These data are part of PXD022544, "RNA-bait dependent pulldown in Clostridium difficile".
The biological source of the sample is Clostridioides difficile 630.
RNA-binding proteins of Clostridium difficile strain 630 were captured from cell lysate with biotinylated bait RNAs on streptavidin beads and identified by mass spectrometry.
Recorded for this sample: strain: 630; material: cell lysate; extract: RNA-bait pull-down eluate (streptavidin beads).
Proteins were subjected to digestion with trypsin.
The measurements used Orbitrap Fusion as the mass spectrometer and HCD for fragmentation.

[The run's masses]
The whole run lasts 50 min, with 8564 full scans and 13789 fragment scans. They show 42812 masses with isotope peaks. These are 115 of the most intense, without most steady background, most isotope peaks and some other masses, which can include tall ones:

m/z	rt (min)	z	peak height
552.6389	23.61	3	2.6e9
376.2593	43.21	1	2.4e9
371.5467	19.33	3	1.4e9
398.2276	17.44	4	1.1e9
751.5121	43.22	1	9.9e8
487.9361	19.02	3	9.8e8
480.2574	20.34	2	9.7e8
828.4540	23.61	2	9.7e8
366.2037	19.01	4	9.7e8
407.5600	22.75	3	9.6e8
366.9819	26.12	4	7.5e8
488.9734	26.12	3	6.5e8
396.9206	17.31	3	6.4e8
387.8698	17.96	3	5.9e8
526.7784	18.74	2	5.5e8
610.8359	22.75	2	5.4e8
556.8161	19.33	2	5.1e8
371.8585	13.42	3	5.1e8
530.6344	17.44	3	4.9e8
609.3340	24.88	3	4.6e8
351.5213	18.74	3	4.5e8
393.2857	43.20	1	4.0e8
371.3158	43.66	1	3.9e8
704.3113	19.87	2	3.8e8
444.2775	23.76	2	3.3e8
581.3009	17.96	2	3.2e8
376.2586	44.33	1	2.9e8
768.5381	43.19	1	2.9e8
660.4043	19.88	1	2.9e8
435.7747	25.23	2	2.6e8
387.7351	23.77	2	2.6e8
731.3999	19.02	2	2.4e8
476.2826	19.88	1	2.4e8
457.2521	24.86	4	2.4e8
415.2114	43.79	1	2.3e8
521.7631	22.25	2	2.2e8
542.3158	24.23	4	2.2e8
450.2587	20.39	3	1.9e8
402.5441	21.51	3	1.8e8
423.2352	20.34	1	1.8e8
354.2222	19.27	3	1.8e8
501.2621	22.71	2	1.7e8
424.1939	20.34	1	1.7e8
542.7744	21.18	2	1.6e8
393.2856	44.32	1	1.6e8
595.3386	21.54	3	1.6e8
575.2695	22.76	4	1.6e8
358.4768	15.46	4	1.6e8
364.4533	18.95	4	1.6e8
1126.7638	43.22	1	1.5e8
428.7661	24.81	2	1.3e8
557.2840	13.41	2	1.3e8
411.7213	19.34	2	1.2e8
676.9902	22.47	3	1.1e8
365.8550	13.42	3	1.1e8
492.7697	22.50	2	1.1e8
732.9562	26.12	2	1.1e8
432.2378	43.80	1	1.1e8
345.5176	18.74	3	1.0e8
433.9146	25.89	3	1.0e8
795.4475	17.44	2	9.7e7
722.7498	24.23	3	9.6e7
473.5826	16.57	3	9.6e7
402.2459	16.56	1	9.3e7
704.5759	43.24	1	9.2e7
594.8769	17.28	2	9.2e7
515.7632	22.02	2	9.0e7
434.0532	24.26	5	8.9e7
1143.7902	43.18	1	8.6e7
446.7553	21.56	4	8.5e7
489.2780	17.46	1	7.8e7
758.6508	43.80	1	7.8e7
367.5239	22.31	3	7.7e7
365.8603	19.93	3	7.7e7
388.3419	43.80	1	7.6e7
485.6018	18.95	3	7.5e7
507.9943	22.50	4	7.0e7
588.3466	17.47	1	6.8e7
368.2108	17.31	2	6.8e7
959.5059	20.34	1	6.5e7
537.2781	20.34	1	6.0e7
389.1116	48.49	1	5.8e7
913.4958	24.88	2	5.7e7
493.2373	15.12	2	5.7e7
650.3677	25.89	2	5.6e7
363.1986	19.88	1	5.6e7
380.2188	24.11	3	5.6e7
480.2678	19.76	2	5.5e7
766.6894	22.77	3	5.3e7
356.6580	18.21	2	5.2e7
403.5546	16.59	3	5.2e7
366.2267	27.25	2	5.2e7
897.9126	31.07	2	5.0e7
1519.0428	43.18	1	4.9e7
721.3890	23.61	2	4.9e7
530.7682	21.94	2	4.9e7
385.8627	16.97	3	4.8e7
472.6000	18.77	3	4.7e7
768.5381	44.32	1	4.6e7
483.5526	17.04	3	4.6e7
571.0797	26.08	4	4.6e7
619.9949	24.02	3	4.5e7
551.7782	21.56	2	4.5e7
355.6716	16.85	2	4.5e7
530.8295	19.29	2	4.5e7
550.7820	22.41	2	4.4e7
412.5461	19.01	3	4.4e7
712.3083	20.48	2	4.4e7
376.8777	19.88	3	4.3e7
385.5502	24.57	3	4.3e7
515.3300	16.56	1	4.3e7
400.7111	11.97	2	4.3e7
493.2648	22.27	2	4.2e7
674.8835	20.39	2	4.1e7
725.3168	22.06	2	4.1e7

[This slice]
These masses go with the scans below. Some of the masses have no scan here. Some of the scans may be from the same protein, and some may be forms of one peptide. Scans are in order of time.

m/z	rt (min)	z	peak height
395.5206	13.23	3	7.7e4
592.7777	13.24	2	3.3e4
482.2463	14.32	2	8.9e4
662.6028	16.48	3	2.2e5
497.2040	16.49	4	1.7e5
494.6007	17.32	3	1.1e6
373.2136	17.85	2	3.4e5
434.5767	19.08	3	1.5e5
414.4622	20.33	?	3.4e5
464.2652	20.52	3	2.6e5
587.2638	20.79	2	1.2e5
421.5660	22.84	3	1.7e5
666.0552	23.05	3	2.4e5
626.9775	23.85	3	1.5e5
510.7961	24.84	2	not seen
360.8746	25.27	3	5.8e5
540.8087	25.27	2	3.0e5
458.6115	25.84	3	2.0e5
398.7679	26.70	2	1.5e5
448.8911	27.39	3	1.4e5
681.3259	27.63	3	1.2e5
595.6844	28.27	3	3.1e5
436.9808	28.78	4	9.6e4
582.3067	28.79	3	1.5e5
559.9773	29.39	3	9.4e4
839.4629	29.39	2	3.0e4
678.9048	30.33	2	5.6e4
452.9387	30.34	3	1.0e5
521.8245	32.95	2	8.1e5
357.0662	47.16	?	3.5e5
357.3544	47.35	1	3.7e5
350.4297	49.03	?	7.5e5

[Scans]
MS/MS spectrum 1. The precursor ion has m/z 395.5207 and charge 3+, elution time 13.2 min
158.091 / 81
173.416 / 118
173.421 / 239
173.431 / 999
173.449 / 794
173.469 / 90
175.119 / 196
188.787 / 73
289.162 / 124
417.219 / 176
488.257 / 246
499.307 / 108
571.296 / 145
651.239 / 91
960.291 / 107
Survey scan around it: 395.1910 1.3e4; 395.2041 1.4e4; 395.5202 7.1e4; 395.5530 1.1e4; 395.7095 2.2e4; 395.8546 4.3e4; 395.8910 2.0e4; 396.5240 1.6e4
Matched peaks:
158.091 y1-17
175.119 y1
289.162 y2
417.219 y3
488.257 y4
571.296 y5-64
Likeliest peptide: GKNSYM[Oxidation]AQNR (prob. 90%)
Protein: Coenzyme A disulfide reductase (CoA-disulfide reductase) (CoADR) (CD630_17970, Q187A7)

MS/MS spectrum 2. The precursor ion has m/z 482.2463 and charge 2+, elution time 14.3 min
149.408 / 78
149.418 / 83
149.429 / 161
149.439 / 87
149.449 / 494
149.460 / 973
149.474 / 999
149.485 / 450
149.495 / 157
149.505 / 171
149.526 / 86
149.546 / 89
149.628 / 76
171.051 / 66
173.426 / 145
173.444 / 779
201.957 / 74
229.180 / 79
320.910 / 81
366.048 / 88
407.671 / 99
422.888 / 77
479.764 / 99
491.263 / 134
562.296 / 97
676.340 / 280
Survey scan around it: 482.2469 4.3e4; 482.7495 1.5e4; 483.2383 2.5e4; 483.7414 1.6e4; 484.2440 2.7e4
Matched peaks:
491.263 y4
562.296 y5
676.340 y6
Likeliest peptide: STVNASQTR (prob. 80%)
Protein: N-acetylmuramoyl-L-alanine amidase,autolysin cwp16 (cwp16, Q18AN5), if the peptide is right

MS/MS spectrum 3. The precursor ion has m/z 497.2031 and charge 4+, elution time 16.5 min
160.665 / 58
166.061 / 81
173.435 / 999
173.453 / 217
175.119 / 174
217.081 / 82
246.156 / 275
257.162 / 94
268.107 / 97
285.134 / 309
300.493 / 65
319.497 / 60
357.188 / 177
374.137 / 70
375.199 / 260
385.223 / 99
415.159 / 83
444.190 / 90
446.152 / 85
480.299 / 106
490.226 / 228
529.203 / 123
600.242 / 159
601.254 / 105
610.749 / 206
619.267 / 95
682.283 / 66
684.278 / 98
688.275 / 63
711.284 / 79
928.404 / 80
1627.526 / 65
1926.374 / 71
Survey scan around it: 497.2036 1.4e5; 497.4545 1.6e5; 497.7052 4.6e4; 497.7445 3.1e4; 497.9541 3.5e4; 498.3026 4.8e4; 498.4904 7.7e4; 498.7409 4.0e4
Matched peaks:
175.119 y1
246.156 y2
285.134 b2
357.188 y3-18
374.137 internal PEM[Oxidation]
375.199 y3
490.226 y4
529.203 b4
600.242 b5
601.254 y5-18
610.749 b10^2
619.267 y5
684.278 b11^2
928.404 y8-64
Likeliest peptide: FHDEAEQHPEM[Oxidation]EDEAR (prob. 99%)
Protein: Arginine--tRNA ligase (argS, Q189Q7)

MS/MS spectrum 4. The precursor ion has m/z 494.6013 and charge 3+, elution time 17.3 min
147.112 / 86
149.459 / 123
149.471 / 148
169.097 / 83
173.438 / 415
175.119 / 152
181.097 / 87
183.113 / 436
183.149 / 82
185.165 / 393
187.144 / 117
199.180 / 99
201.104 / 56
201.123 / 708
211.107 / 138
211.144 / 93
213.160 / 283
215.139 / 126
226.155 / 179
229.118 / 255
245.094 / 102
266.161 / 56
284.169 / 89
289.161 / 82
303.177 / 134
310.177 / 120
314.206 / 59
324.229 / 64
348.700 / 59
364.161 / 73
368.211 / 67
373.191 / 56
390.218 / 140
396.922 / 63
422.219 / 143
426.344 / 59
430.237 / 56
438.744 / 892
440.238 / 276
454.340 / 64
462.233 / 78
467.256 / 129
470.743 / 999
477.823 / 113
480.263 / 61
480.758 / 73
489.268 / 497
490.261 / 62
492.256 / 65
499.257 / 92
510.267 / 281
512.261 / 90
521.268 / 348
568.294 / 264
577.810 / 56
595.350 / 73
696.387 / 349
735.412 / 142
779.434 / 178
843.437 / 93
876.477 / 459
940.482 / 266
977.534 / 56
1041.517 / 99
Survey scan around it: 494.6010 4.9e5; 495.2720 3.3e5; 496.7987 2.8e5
Matched peaks:
175.119 y1
201.123 a2
211.107 b2-18
229.118 b2
303.177 y2
310.177 b3-18
314.206 internal VIT
348.700 y5^2
373.191 internal PM[Oxidation]K
390.218 y6-64^2
422.219 y6^2
438.744 y7-64^2
440.238 y3
462.233 y7-17^2
470.743 y7^2
489.268 y8-64^2
512.261 y8-18^2
521.268 y8^2
568.294 y4
577.810 y9^2
696.387 y5
779.434 y6-64
843.437 y6
876.477 y7-64
940.482 y7
977.534 y8-64
1041.517 y8
Likeliest peptide: EVVITPM[Oxidation]KQHQR (prob. 99%)
Protein: Glycine--tRNA ligase beta subunit (glyS, Q182B8)

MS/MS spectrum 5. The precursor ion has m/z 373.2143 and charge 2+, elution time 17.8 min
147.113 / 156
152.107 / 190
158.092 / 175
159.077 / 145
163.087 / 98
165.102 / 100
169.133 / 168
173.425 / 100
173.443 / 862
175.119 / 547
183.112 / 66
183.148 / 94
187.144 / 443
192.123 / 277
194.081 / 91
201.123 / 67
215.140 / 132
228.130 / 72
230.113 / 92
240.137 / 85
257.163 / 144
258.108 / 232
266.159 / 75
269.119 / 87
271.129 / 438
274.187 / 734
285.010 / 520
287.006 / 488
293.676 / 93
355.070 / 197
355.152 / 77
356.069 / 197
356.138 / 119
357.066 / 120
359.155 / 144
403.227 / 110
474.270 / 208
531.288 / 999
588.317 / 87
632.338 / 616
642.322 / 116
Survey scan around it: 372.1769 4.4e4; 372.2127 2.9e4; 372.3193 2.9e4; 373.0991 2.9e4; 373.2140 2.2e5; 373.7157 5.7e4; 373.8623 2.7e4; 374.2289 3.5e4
Matched peaks:
158.092 y1-17
159.077 internal TG
175.119 y1
187.144 a2
215.140 b2
230.113 internal TGA
257.163 y2-17
258.108 internal GAE
274.187 y2
359.155 internal TGAE
403.227 y3
474.270 y4
531.288 y5
632.338 y6
Likeliest peptide: LTGAEVR (prob. 98%)
Protein: Coenzyme A disulfide reductase (CoA-disulfide reductase) (CoADR) (CD630_17970, Q187A7)

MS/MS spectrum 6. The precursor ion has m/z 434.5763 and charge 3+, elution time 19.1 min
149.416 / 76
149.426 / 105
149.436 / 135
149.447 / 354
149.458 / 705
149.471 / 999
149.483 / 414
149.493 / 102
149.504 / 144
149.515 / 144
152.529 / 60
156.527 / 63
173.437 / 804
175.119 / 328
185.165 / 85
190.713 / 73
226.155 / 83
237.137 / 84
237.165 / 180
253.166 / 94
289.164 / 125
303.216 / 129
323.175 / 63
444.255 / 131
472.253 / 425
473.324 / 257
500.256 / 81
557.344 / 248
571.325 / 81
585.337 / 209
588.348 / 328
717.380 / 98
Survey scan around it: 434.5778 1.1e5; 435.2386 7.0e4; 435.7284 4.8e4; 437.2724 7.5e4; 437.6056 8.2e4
Matched peaks:
175.119 y1
237.165 y4^2
253.166 b2-17
303.216 y2
444.255 a4
472.253 b4
473.324 y4
500.256 b9^2
557.344 a5
571.325 y5-17
585.337 b5
588.348 y5
717.380 y6
Likeliest peptide: LRDSIEN[Deamidated]GIKR (prob. 99%)
Protein: Coenzyme A disulfide reductase (CoA-disulfide reductase) (CoADR) (CD630_17970, Q187A7)

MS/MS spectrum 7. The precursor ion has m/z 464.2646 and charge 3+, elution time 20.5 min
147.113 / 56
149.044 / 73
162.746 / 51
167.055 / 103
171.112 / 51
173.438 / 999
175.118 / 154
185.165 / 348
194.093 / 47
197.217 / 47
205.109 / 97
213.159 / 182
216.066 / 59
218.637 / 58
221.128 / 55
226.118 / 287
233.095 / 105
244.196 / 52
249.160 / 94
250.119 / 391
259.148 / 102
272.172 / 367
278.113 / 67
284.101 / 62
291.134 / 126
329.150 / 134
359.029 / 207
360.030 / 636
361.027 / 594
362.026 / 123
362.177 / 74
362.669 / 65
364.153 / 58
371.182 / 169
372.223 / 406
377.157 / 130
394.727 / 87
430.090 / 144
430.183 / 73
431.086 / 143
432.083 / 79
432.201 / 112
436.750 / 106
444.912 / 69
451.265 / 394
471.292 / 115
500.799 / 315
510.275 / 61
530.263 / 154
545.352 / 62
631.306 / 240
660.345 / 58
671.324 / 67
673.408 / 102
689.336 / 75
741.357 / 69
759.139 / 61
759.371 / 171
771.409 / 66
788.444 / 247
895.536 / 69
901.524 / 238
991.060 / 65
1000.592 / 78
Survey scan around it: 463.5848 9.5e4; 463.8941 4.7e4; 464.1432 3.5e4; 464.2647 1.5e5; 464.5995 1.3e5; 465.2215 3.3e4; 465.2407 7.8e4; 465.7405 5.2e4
Matched peaks:
147.113 y1
250.119 a2
278.113 b2
394.727 y6^2
451.265 y7^2
500.799 y8^2
545.352 y4
673.408 y5
771.409 y6-17
788.444 y6
901.524 y7
1000.592 y8
Likeliest peptide: NYIVLDQNKRK (prob. 99%)
Protein: Glycine--tRNA ligase beta subunit (glyS, Q182B8)
Probable co-eluting peptide: M[Oxidation]RQIGSVEVPQK (3+), giving y3 372.223, b3 432.201, y4 471.292, b6 689.336

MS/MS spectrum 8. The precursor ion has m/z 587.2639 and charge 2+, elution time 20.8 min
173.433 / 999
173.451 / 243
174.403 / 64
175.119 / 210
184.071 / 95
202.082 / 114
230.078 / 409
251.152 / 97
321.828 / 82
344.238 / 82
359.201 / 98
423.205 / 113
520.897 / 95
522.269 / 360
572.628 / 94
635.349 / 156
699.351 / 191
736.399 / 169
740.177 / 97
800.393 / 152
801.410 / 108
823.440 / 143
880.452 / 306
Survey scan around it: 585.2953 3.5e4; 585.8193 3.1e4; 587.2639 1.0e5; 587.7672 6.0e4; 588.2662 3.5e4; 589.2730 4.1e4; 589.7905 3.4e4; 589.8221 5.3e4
Matched peaks:
175.119 y1
202.082 a2
230.078 b2
423.205 y3
522.269 y4-64
635.349 y5-64
699.351 y5
736.399 y6-64
800.393 y6
880.452 y8-64
Likeliest peptide: NDGSTLYM[Oxidation]TR (prob. 99%)
Protein: Arginine--tRNA ligase (argS, Q189Q7)

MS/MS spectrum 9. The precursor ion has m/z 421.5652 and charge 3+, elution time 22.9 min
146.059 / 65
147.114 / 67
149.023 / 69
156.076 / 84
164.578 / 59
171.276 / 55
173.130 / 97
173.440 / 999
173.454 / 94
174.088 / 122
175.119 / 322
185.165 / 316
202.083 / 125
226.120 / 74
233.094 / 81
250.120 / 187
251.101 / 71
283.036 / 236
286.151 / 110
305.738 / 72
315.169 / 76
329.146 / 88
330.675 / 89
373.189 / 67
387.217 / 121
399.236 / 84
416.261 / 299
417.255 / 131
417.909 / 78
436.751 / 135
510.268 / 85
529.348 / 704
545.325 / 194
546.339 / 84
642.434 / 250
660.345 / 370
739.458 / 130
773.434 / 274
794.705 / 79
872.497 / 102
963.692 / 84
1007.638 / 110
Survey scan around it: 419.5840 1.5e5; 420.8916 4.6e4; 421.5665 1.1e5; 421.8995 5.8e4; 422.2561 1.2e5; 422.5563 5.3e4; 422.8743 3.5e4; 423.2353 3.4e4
Compared with scan 7, the neutral mass is about 128.10 Da lighter. Moved by the same mass, divided by the ion's charge: scan 7's y4 to 417.255 (y3 here), y6 to 660.345 (y5 here), y6^2 to 330.675 (y5^2 here), y7 to 773.434 (y6 here), y7^2 to 387.217 (y6^2 here).
Matched peaks:
175.119 y1
250.120 a2
330.675 y5^2
373.189 b3-18
387.217 y6^2
417.255 y3
436.751 y7^2
660.345 y5
773.434 y6
872.497 y7
Likeliest peptide: NYIVLDQNKR (prob. 99%)
Protein: Glycine--tRNA ligase beta subunit (glyS, Q182B8)

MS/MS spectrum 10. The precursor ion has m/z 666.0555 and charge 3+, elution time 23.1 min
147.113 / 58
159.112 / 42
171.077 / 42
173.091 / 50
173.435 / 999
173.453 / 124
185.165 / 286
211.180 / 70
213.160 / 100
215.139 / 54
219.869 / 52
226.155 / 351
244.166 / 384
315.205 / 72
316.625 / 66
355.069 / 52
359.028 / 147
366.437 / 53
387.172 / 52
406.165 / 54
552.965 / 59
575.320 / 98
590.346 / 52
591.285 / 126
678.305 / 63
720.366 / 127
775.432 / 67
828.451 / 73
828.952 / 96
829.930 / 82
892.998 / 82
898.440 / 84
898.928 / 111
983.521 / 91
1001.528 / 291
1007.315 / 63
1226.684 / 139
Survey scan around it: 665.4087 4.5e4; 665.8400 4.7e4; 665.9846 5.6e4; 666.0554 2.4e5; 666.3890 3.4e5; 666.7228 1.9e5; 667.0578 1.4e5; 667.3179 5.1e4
Matched peaks: none made
Likeliest peptide: unidentified

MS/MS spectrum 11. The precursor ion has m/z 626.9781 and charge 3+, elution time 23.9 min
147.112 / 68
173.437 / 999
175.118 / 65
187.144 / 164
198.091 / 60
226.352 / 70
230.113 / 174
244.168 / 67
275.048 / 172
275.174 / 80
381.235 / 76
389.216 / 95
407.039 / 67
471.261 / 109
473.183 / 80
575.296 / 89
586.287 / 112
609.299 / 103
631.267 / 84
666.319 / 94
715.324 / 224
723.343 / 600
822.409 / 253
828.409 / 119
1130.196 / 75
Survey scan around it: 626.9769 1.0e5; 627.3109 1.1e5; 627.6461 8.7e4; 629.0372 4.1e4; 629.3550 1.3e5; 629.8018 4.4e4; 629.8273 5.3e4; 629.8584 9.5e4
Matched peaks:
147.112 y1
230.113 internal TQ
275.174 y2
389.216 y3
471.261 b4
586.287 b5
609.299 y5
666.319 y6
715.324 b6
723.343 y7
822.409 y8
828.409 b7
Likeliest peptide: NKDIDEITQVGGGYNQK (prob. 99%)
Protein: Cell surface peptidase, M4 family-cwp20 (cwp21, Q181V6)

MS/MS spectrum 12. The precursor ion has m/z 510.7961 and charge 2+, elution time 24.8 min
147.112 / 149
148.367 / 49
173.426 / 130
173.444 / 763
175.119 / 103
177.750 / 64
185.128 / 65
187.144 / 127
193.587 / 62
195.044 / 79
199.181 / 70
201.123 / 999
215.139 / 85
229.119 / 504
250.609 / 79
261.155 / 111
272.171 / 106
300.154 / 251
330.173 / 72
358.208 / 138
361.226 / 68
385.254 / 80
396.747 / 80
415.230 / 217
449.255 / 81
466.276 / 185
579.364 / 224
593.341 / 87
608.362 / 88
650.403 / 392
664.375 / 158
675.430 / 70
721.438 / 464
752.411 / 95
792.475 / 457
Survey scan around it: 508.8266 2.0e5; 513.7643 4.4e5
Matched peaks:
147.112 y1
185.128 internal LA
201.123 a2
229.119 b2
300.154 b3
361.226 y6^2
396.747 y7^2
449.255 y3-17
466.276 y3
579.364 y4
650.403 y5
721.438 y6
792.475 y7
Likeliest peptide: DLAAAIYRK (prob. 99%)
Protein: Arginine--tRNA ligase (argS, Q189Q7)

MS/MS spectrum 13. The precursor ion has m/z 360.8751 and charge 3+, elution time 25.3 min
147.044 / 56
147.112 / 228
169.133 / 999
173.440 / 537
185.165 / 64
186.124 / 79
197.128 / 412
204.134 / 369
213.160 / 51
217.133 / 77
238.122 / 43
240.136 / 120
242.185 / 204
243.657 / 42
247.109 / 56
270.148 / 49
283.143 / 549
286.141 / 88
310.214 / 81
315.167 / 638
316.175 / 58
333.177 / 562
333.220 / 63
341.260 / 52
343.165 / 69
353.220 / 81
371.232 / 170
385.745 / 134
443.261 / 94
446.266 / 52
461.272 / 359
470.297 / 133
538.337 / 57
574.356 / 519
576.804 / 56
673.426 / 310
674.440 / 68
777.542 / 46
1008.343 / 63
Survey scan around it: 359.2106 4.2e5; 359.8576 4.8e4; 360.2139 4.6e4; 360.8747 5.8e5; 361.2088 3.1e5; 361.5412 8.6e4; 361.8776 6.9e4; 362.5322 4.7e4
Matched peaks:
147.112 y1
169.133 internal PV-28
185.165 internal VL-28
186.124 y2-18
197.128 internal PV
204.134 y2
213.160 internal VL
242.185 internal LK
283.143 a2
310.214 internal PVL
315.167 y3-18
333.177 y3
353.220 internal LKE-18
371.232 internal LKE
385.745 y7^2
443.261 y4-18
461.272 y4
470.297 internal VLKE
574.356 y5
673.426 y6
Likeliest peptide: YFPVLKEGK (prob. 99%)
Protein: Glycine--tRNA ligase beta subunit (glyS, Q182B8)

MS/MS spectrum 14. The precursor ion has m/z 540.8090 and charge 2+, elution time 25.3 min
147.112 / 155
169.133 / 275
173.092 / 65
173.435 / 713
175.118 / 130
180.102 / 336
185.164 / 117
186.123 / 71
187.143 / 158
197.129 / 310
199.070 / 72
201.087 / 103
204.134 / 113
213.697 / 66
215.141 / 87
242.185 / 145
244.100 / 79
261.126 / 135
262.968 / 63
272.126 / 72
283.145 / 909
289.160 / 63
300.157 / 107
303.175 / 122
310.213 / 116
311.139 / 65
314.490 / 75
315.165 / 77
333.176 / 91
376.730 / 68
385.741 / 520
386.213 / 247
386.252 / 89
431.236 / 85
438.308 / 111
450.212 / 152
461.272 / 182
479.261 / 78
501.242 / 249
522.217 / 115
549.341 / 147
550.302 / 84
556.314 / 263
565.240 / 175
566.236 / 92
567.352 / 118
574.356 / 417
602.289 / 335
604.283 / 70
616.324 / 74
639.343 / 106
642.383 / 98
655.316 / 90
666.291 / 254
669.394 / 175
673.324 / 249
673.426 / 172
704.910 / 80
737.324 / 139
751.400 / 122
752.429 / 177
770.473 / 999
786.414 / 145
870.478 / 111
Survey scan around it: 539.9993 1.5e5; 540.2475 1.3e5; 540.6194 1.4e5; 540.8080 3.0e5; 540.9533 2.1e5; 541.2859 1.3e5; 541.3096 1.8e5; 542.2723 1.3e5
Same neutral mass as scan 13, in a different charge state and at about the same time. Recurring here: scan 13's y1, y2, y3, y4, y5, y6 and y7^2.
Matched peaks:
147.112 y1
186.123 y2-18
204.134 y2
283.145 a2
310.213 internal PVL
311.139 b2
315.165 y3-18
333.176 y3
385.741 y7^2
438.308 internal PVLK
461.272 y4
567.352 internal PVLKE
574.356 y5
673.426 y6
770.473 y7
Likeliest peptide: YFPVLKEGK (prob. 99%)
Protein: Glycine--tRNA ligase beta subunit (glyS, Q182B8)

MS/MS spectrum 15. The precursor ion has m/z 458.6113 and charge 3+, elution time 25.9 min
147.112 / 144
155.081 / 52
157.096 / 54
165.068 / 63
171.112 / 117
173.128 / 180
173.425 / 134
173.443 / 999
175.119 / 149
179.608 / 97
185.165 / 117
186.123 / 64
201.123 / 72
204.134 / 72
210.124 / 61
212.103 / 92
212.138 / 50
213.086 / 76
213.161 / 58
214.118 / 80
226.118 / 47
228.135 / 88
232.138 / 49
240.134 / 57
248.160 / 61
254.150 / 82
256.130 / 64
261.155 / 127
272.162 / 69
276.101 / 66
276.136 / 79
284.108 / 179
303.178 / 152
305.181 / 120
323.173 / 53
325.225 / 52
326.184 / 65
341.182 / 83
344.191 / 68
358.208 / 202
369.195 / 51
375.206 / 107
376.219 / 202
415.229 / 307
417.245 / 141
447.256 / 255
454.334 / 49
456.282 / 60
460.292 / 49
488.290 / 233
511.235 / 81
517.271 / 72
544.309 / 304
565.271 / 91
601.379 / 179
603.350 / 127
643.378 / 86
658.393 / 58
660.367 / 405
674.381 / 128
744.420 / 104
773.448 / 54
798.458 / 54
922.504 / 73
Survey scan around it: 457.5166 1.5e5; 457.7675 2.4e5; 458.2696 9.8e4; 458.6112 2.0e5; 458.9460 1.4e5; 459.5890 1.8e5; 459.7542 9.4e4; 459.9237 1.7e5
Matched peaks:
147.112 y1
179.608 y4-18^2
212.138 b2-64
214.118 internal GGV
228.135 internal IGG
248.160 y2
276.136 b2
305.181 y3
358.208 y4-18
375.206 b3
376.219 y4
447.256 y5
460.292 a4
488.290 b4
601.379 b5
603.350 y7
660.367 y8
773.448 y9
Likeliest peptide: M[Oxidation]KVLIIGGVAAGTK (prob. 99%)
Protein: Coenzyme A disulfide reductase (CoA-disulfide reductase) (CoADR) (CD630_17970, Q187A7)

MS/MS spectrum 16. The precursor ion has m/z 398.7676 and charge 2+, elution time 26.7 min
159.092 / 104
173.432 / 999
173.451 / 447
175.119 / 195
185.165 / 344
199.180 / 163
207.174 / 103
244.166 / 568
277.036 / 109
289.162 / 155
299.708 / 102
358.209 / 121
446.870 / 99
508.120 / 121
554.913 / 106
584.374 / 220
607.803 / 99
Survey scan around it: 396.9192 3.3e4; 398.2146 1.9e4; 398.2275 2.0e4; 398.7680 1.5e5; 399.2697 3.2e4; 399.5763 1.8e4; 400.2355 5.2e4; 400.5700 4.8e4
Matched peaks:
185.165 a2
244.166 y2
358.209 y3
584.374 y5
Likeliest peptide: IVLLNPK (prob. 95%)
Protein: Helicase loader ATPase, dnaI (dnaI, Q181Q5)

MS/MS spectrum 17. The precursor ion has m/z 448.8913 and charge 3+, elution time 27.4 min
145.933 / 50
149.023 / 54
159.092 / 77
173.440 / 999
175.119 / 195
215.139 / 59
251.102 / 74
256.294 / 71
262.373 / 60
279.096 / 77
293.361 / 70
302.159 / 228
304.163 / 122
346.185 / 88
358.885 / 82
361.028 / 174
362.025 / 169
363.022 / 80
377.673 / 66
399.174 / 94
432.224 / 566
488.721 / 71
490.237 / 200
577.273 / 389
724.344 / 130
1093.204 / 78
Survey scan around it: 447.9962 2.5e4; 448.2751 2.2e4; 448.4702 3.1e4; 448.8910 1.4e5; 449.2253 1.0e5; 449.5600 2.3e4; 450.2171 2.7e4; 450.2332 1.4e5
Matched peaks:
159.092 imm W
175.119 y1
302.159 b5-18^2
304.163 y2
490.237 y3
577.273 y4
724.344 y5
Likeliest peptide: IKDYTFSWER (prob. 95%)
Protein: Arginine--tRNA ligase (argS, Q189Q7)

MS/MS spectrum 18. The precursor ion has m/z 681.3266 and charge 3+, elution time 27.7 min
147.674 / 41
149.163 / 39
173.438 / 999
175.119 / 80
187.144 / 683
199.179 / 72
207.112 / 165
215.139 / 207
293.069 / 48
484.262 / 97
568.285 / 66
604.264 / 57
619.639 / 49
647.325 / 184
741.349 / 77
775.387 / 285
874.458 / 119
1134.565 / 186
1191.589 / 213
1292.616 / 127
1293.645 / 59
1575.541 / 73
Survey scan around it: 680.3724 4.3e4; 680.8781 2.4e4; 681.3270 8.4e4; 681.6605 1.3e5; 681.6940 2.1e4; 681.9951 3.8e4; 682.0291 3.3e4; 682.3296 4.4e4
Matched peaks:
175.119 y1
187.144 a2
215.139 b2
484.262 y4
647.325 y5
775.387 y6
874.458 y7
1134.565 y9
1191.589 y10
Likeliest peptide: TLSFDGETGPYVQYTHAR (prob. 99%)
Protein: Arginine--tRNA ligase (argS, Q189Q7)

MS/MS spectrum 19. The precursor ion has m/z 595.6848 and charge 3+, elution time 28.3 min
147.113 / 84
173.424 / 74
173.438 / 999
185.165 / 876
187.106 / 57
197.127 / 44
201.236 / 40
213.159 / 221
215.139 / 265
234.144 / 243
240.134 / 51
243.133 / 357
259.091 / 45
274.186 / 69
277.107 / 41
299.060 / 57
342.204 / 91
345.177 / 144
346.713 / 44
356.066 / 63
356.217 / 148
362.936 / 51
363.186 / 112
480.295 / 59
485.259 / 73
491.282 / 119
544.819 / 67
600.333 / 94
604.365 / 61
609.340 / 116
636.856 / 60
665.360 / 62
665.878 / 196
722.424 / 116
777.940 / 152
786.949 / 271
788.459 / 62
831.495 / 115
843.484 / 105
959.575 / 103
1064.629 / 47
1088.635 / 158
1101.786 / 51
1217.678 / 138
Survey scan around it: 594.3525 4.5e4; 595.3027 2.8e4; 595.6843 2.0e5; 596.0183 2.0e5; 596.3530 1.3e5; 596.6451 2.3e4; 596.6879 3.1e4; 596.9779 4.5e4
Matched peaks:
147.113 y1
185.165 a2
213.159 b2
215.139 internal IE-28
234.144 y2
243.133 internal IE
259.091 internal EE
342.204 b3
345.177 y3-18
356.217 internal IEL
363.186 y3
480.295 y8^2
485.259 internal ELLE
491.282 y4
544.819 y9^2
600.333 y10-18^2
604.365 y5
609.340 y10^2
665.878 y11^2
722.424 y12^2
777.940 y13-18^2
786.949 y13^2
831.495 y7
843.484 y14^2
959.575 y8
1088.635 y9
1217.678 y10
Likeliest peptide: VIELLEEKNLLKESK (prob. 99%)
Protein: Arginine--tRNA ligase (argS, Q189Q7)

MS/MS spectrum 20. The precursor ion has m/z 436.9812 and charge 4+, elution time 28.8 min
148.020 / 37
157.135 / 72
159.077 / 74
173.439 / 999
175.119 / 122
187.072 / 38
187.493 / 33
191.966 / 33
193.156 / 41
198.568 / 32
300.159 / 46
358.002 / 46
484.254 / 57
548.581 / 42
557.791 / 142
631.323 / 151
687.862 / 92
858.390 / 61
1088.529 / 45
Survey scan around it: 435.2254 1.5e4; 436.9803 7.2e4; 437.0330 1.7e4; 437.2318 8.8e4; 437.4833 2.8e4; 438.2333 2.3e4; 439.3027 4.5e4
Matched peaks:
157.135 a2
175.119 y1
300.159 b3
484.254 y7^2
557.791 y8^2
631.323 y9^2
687.862 y10^2
Likeliest peptide: LADALFFYREDTKR (prob. 90%)
Protein: Glycine--tRNA ligase beta subunit (glyS, Q182B8)

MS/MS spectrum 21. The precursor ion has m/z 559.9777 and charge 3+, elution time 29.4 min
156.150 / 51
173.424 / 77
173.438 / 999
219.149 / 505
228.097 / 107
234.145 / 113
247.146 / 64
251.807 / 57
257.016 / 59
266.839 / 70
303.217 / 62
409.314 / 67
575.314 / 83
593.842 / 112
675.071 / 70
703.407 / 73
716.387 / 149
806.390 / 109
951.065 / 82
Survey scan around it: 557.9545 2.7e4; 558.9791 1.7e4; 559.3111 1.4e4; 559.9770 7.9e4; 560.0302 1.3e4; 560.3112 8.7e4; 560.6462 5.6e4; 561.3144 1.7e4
Matched peaks:
219.149 a2
234.145 y2
247.146 b2
575.314 y5
593.842 y10^2
703.407 y6
716.387 y13^2
Likeliest peptide: FVGSTLEQLKNNLSK (prob. 90%)
Protein: Glycine--tRNA ligase beta subunit (glyS, Q182B8)

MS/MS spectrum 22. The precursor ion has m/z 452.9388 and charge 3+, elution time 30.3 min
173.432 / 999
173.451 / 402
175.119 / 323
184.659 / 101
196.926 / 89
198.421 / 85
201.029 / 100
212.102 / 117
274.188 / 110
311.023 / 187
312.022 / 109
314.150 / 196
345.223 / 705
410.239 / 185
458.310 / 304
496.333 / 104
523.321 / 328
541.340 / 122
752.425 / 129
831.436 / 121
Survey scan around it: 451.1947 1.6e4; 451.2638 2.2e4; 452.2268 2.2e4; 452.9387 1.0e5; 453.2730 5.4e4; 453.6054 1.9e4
Matched peaks:
175.119 y1
212.102 internal PN
274.188 y2
345.223 y3
410.239 b4-18
458.310 y4
523.321 b5-18
541.340 b5
752.425 b7
Likeliest peptide: EGKLLPNFIAVR (prob. 99%)
Protein: Glycine--tRNA ligase beta subunit (glyS, Q182B8)

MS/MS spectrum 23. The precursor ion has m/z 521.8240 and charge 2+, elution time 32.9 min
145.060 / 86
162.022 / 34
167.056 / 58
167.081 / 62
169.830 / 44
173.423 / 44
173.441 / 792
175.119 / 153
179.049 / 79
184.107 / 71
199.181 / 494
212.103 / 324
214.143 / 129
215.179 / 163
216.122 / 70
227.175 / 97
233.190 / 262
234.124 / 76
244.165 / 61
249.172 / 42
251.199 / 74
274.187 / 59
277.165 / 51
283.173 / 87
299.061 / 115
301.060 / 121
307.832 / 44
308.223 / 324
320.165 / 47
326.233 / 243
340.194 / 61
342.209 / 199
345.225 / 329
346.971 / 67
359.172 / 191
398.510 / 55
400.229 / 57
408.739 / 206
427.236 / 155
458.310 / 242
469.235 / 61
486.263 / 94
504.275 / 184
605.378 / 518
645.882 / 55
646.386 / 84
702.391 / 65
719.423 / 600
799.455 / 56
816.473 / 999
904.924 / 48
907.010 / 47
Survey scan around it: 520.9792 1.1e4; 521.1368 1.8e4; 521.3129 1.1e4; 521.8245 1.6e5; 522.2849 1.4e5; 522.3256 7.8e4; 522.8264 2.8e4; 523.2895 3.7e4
Relative to scan 22, this peptide measures about 314.16 Da lighter. Shared peaks include scan 22's y1, y2, y3 and y4. Moved by the same mass: scan 22's b5 to 227.175 (b2 here).
Matched peaks:
175.119 y1
184.107 internal PN-28
199.181 a2
212.103 internal PN
227.175 b2
274.187 y2
345.225 y3
359.172 internal PNF
400.229 y7-17^2
408.739 y7^2
458.310 y4
605.378 y5
702.391 y6-17
719.423 y6
799.455 y7-17
816.473 y7
Likeliest peptide: LLPNFIAVR (prob. 99%)
Protein: Glycine--tRNA ligase beta subunit (glyS, Q182B8)

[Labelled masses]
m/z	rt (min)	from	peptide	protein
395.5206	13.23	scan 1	GKNSYM[Oxidation]AQNR	Coenzyme A disulfide reductase (CoA-disulfide reductase) (CoADR) (Q187A7)
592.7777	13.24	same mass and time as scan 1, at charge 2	GKNSYM[Oxidation]AQNR	Coenzyme A disulfide reductase (CoA-disulfide reductase) (CoADR) (Q187A7)
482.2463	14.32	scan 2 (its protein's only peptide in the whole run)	STVNASQTR (uncertain)	cwp16, if the peptide is right (rests on one peptide)
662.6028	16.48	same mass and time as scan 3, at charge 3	FHDEAEQHPEM[Oxidation]EDEAR	argS
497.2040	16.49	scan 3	FHDEAEQHPEM[Oxidation]EDEAR	argS
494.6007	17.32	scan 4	EVVITPM[Oxidation]KQHQR	glyS
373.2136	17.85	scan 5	LTGAEVR	Coenzyme A disulfide reductase (CoA-disulfide reductase) (CoADR) (Q187A7)
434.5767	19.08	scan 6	LRDSIEN[Deamidated]GIKR	Coenzyme A disulfide reductase (CoA-disulfide reductase) (CoADR) (Q187A7)
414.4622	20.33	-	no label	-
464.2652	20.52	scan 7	NYIVLDQNKRK	glyS
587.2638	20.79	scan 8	NDGSTLYM[Oxidation]TR	argS
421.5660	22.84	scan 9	NYIVLDQNKR	glyS
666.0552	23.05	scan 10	no label	-
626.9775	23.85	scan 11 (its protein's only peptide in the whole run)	NKDIDEITQVGGGYNQK	cwp21 (rests on one peptide)
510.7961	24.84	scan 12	DLAAAIYRK	argS
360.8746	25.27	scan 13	YFPVLKEGK	glyS
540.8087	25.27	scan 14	YFPVLKEGK	glyS
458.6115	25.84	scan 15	M[Oxidation]KVLIIGGVAAGTK	Coenzyme A disulfide reductase (CoA-disulfide reductase) (CoADR) (Q187A7)
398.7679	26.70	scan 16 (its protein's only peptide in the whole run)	IVLLNPK	dnaI (rests on one peptide)
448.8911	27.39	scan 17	IKDYTFSWER	argS
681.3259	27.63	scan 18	TLSFDGETGPYVQYTHAR	argS
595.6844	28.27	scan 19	VIELLEEKNLLKESK	argS
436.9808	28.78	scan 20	LADALFFYREDTKR	glyS
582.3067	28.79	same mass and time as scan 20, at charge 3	LADALFFYREDTKR	glyS
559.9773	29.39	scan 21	FVGSTLEQLKNNLSK	glyS
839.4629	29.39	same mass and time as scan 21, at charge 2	FVGSTLEQLKNNLSK	glyS
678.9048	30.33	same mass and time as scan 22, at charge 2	EGKLLPNFIAVR	glyS
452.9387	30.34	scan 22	EGKLLPNFIAVR	glyS
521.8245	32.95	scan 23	LLPNFIAVR	glyS
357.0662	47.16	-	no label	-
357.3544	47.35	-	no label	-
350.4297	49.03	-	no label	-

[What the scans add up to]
- Scans 1, 5, 6 and 15: 4 peptides of Coenzyme A disulfide reductase (CoA-disulfide reductase) (CoADR) (CD630_17970, Q187A7). These scans cover residues 1-14, 70-76, 142-152 and 507-516 of its 543 residues.
- Scans 3, 8, 12, 17, 18 and 19: 6 peptides of Arginine--tRNA ligase (argS, Q189Q7). These scans cover residues 198-213, 268-282, 302-320 and 430-457 of its 566 residues.
- Scans 4, 7, 9, 13, 14, 20, 21, 22 and 23: 8 peptides of Glycine--tRNA ligase beta subunit (glyS, Q182B8). These scans cover residues 18-32, 211-221, 273-302 and 324-337 of its 688 residues.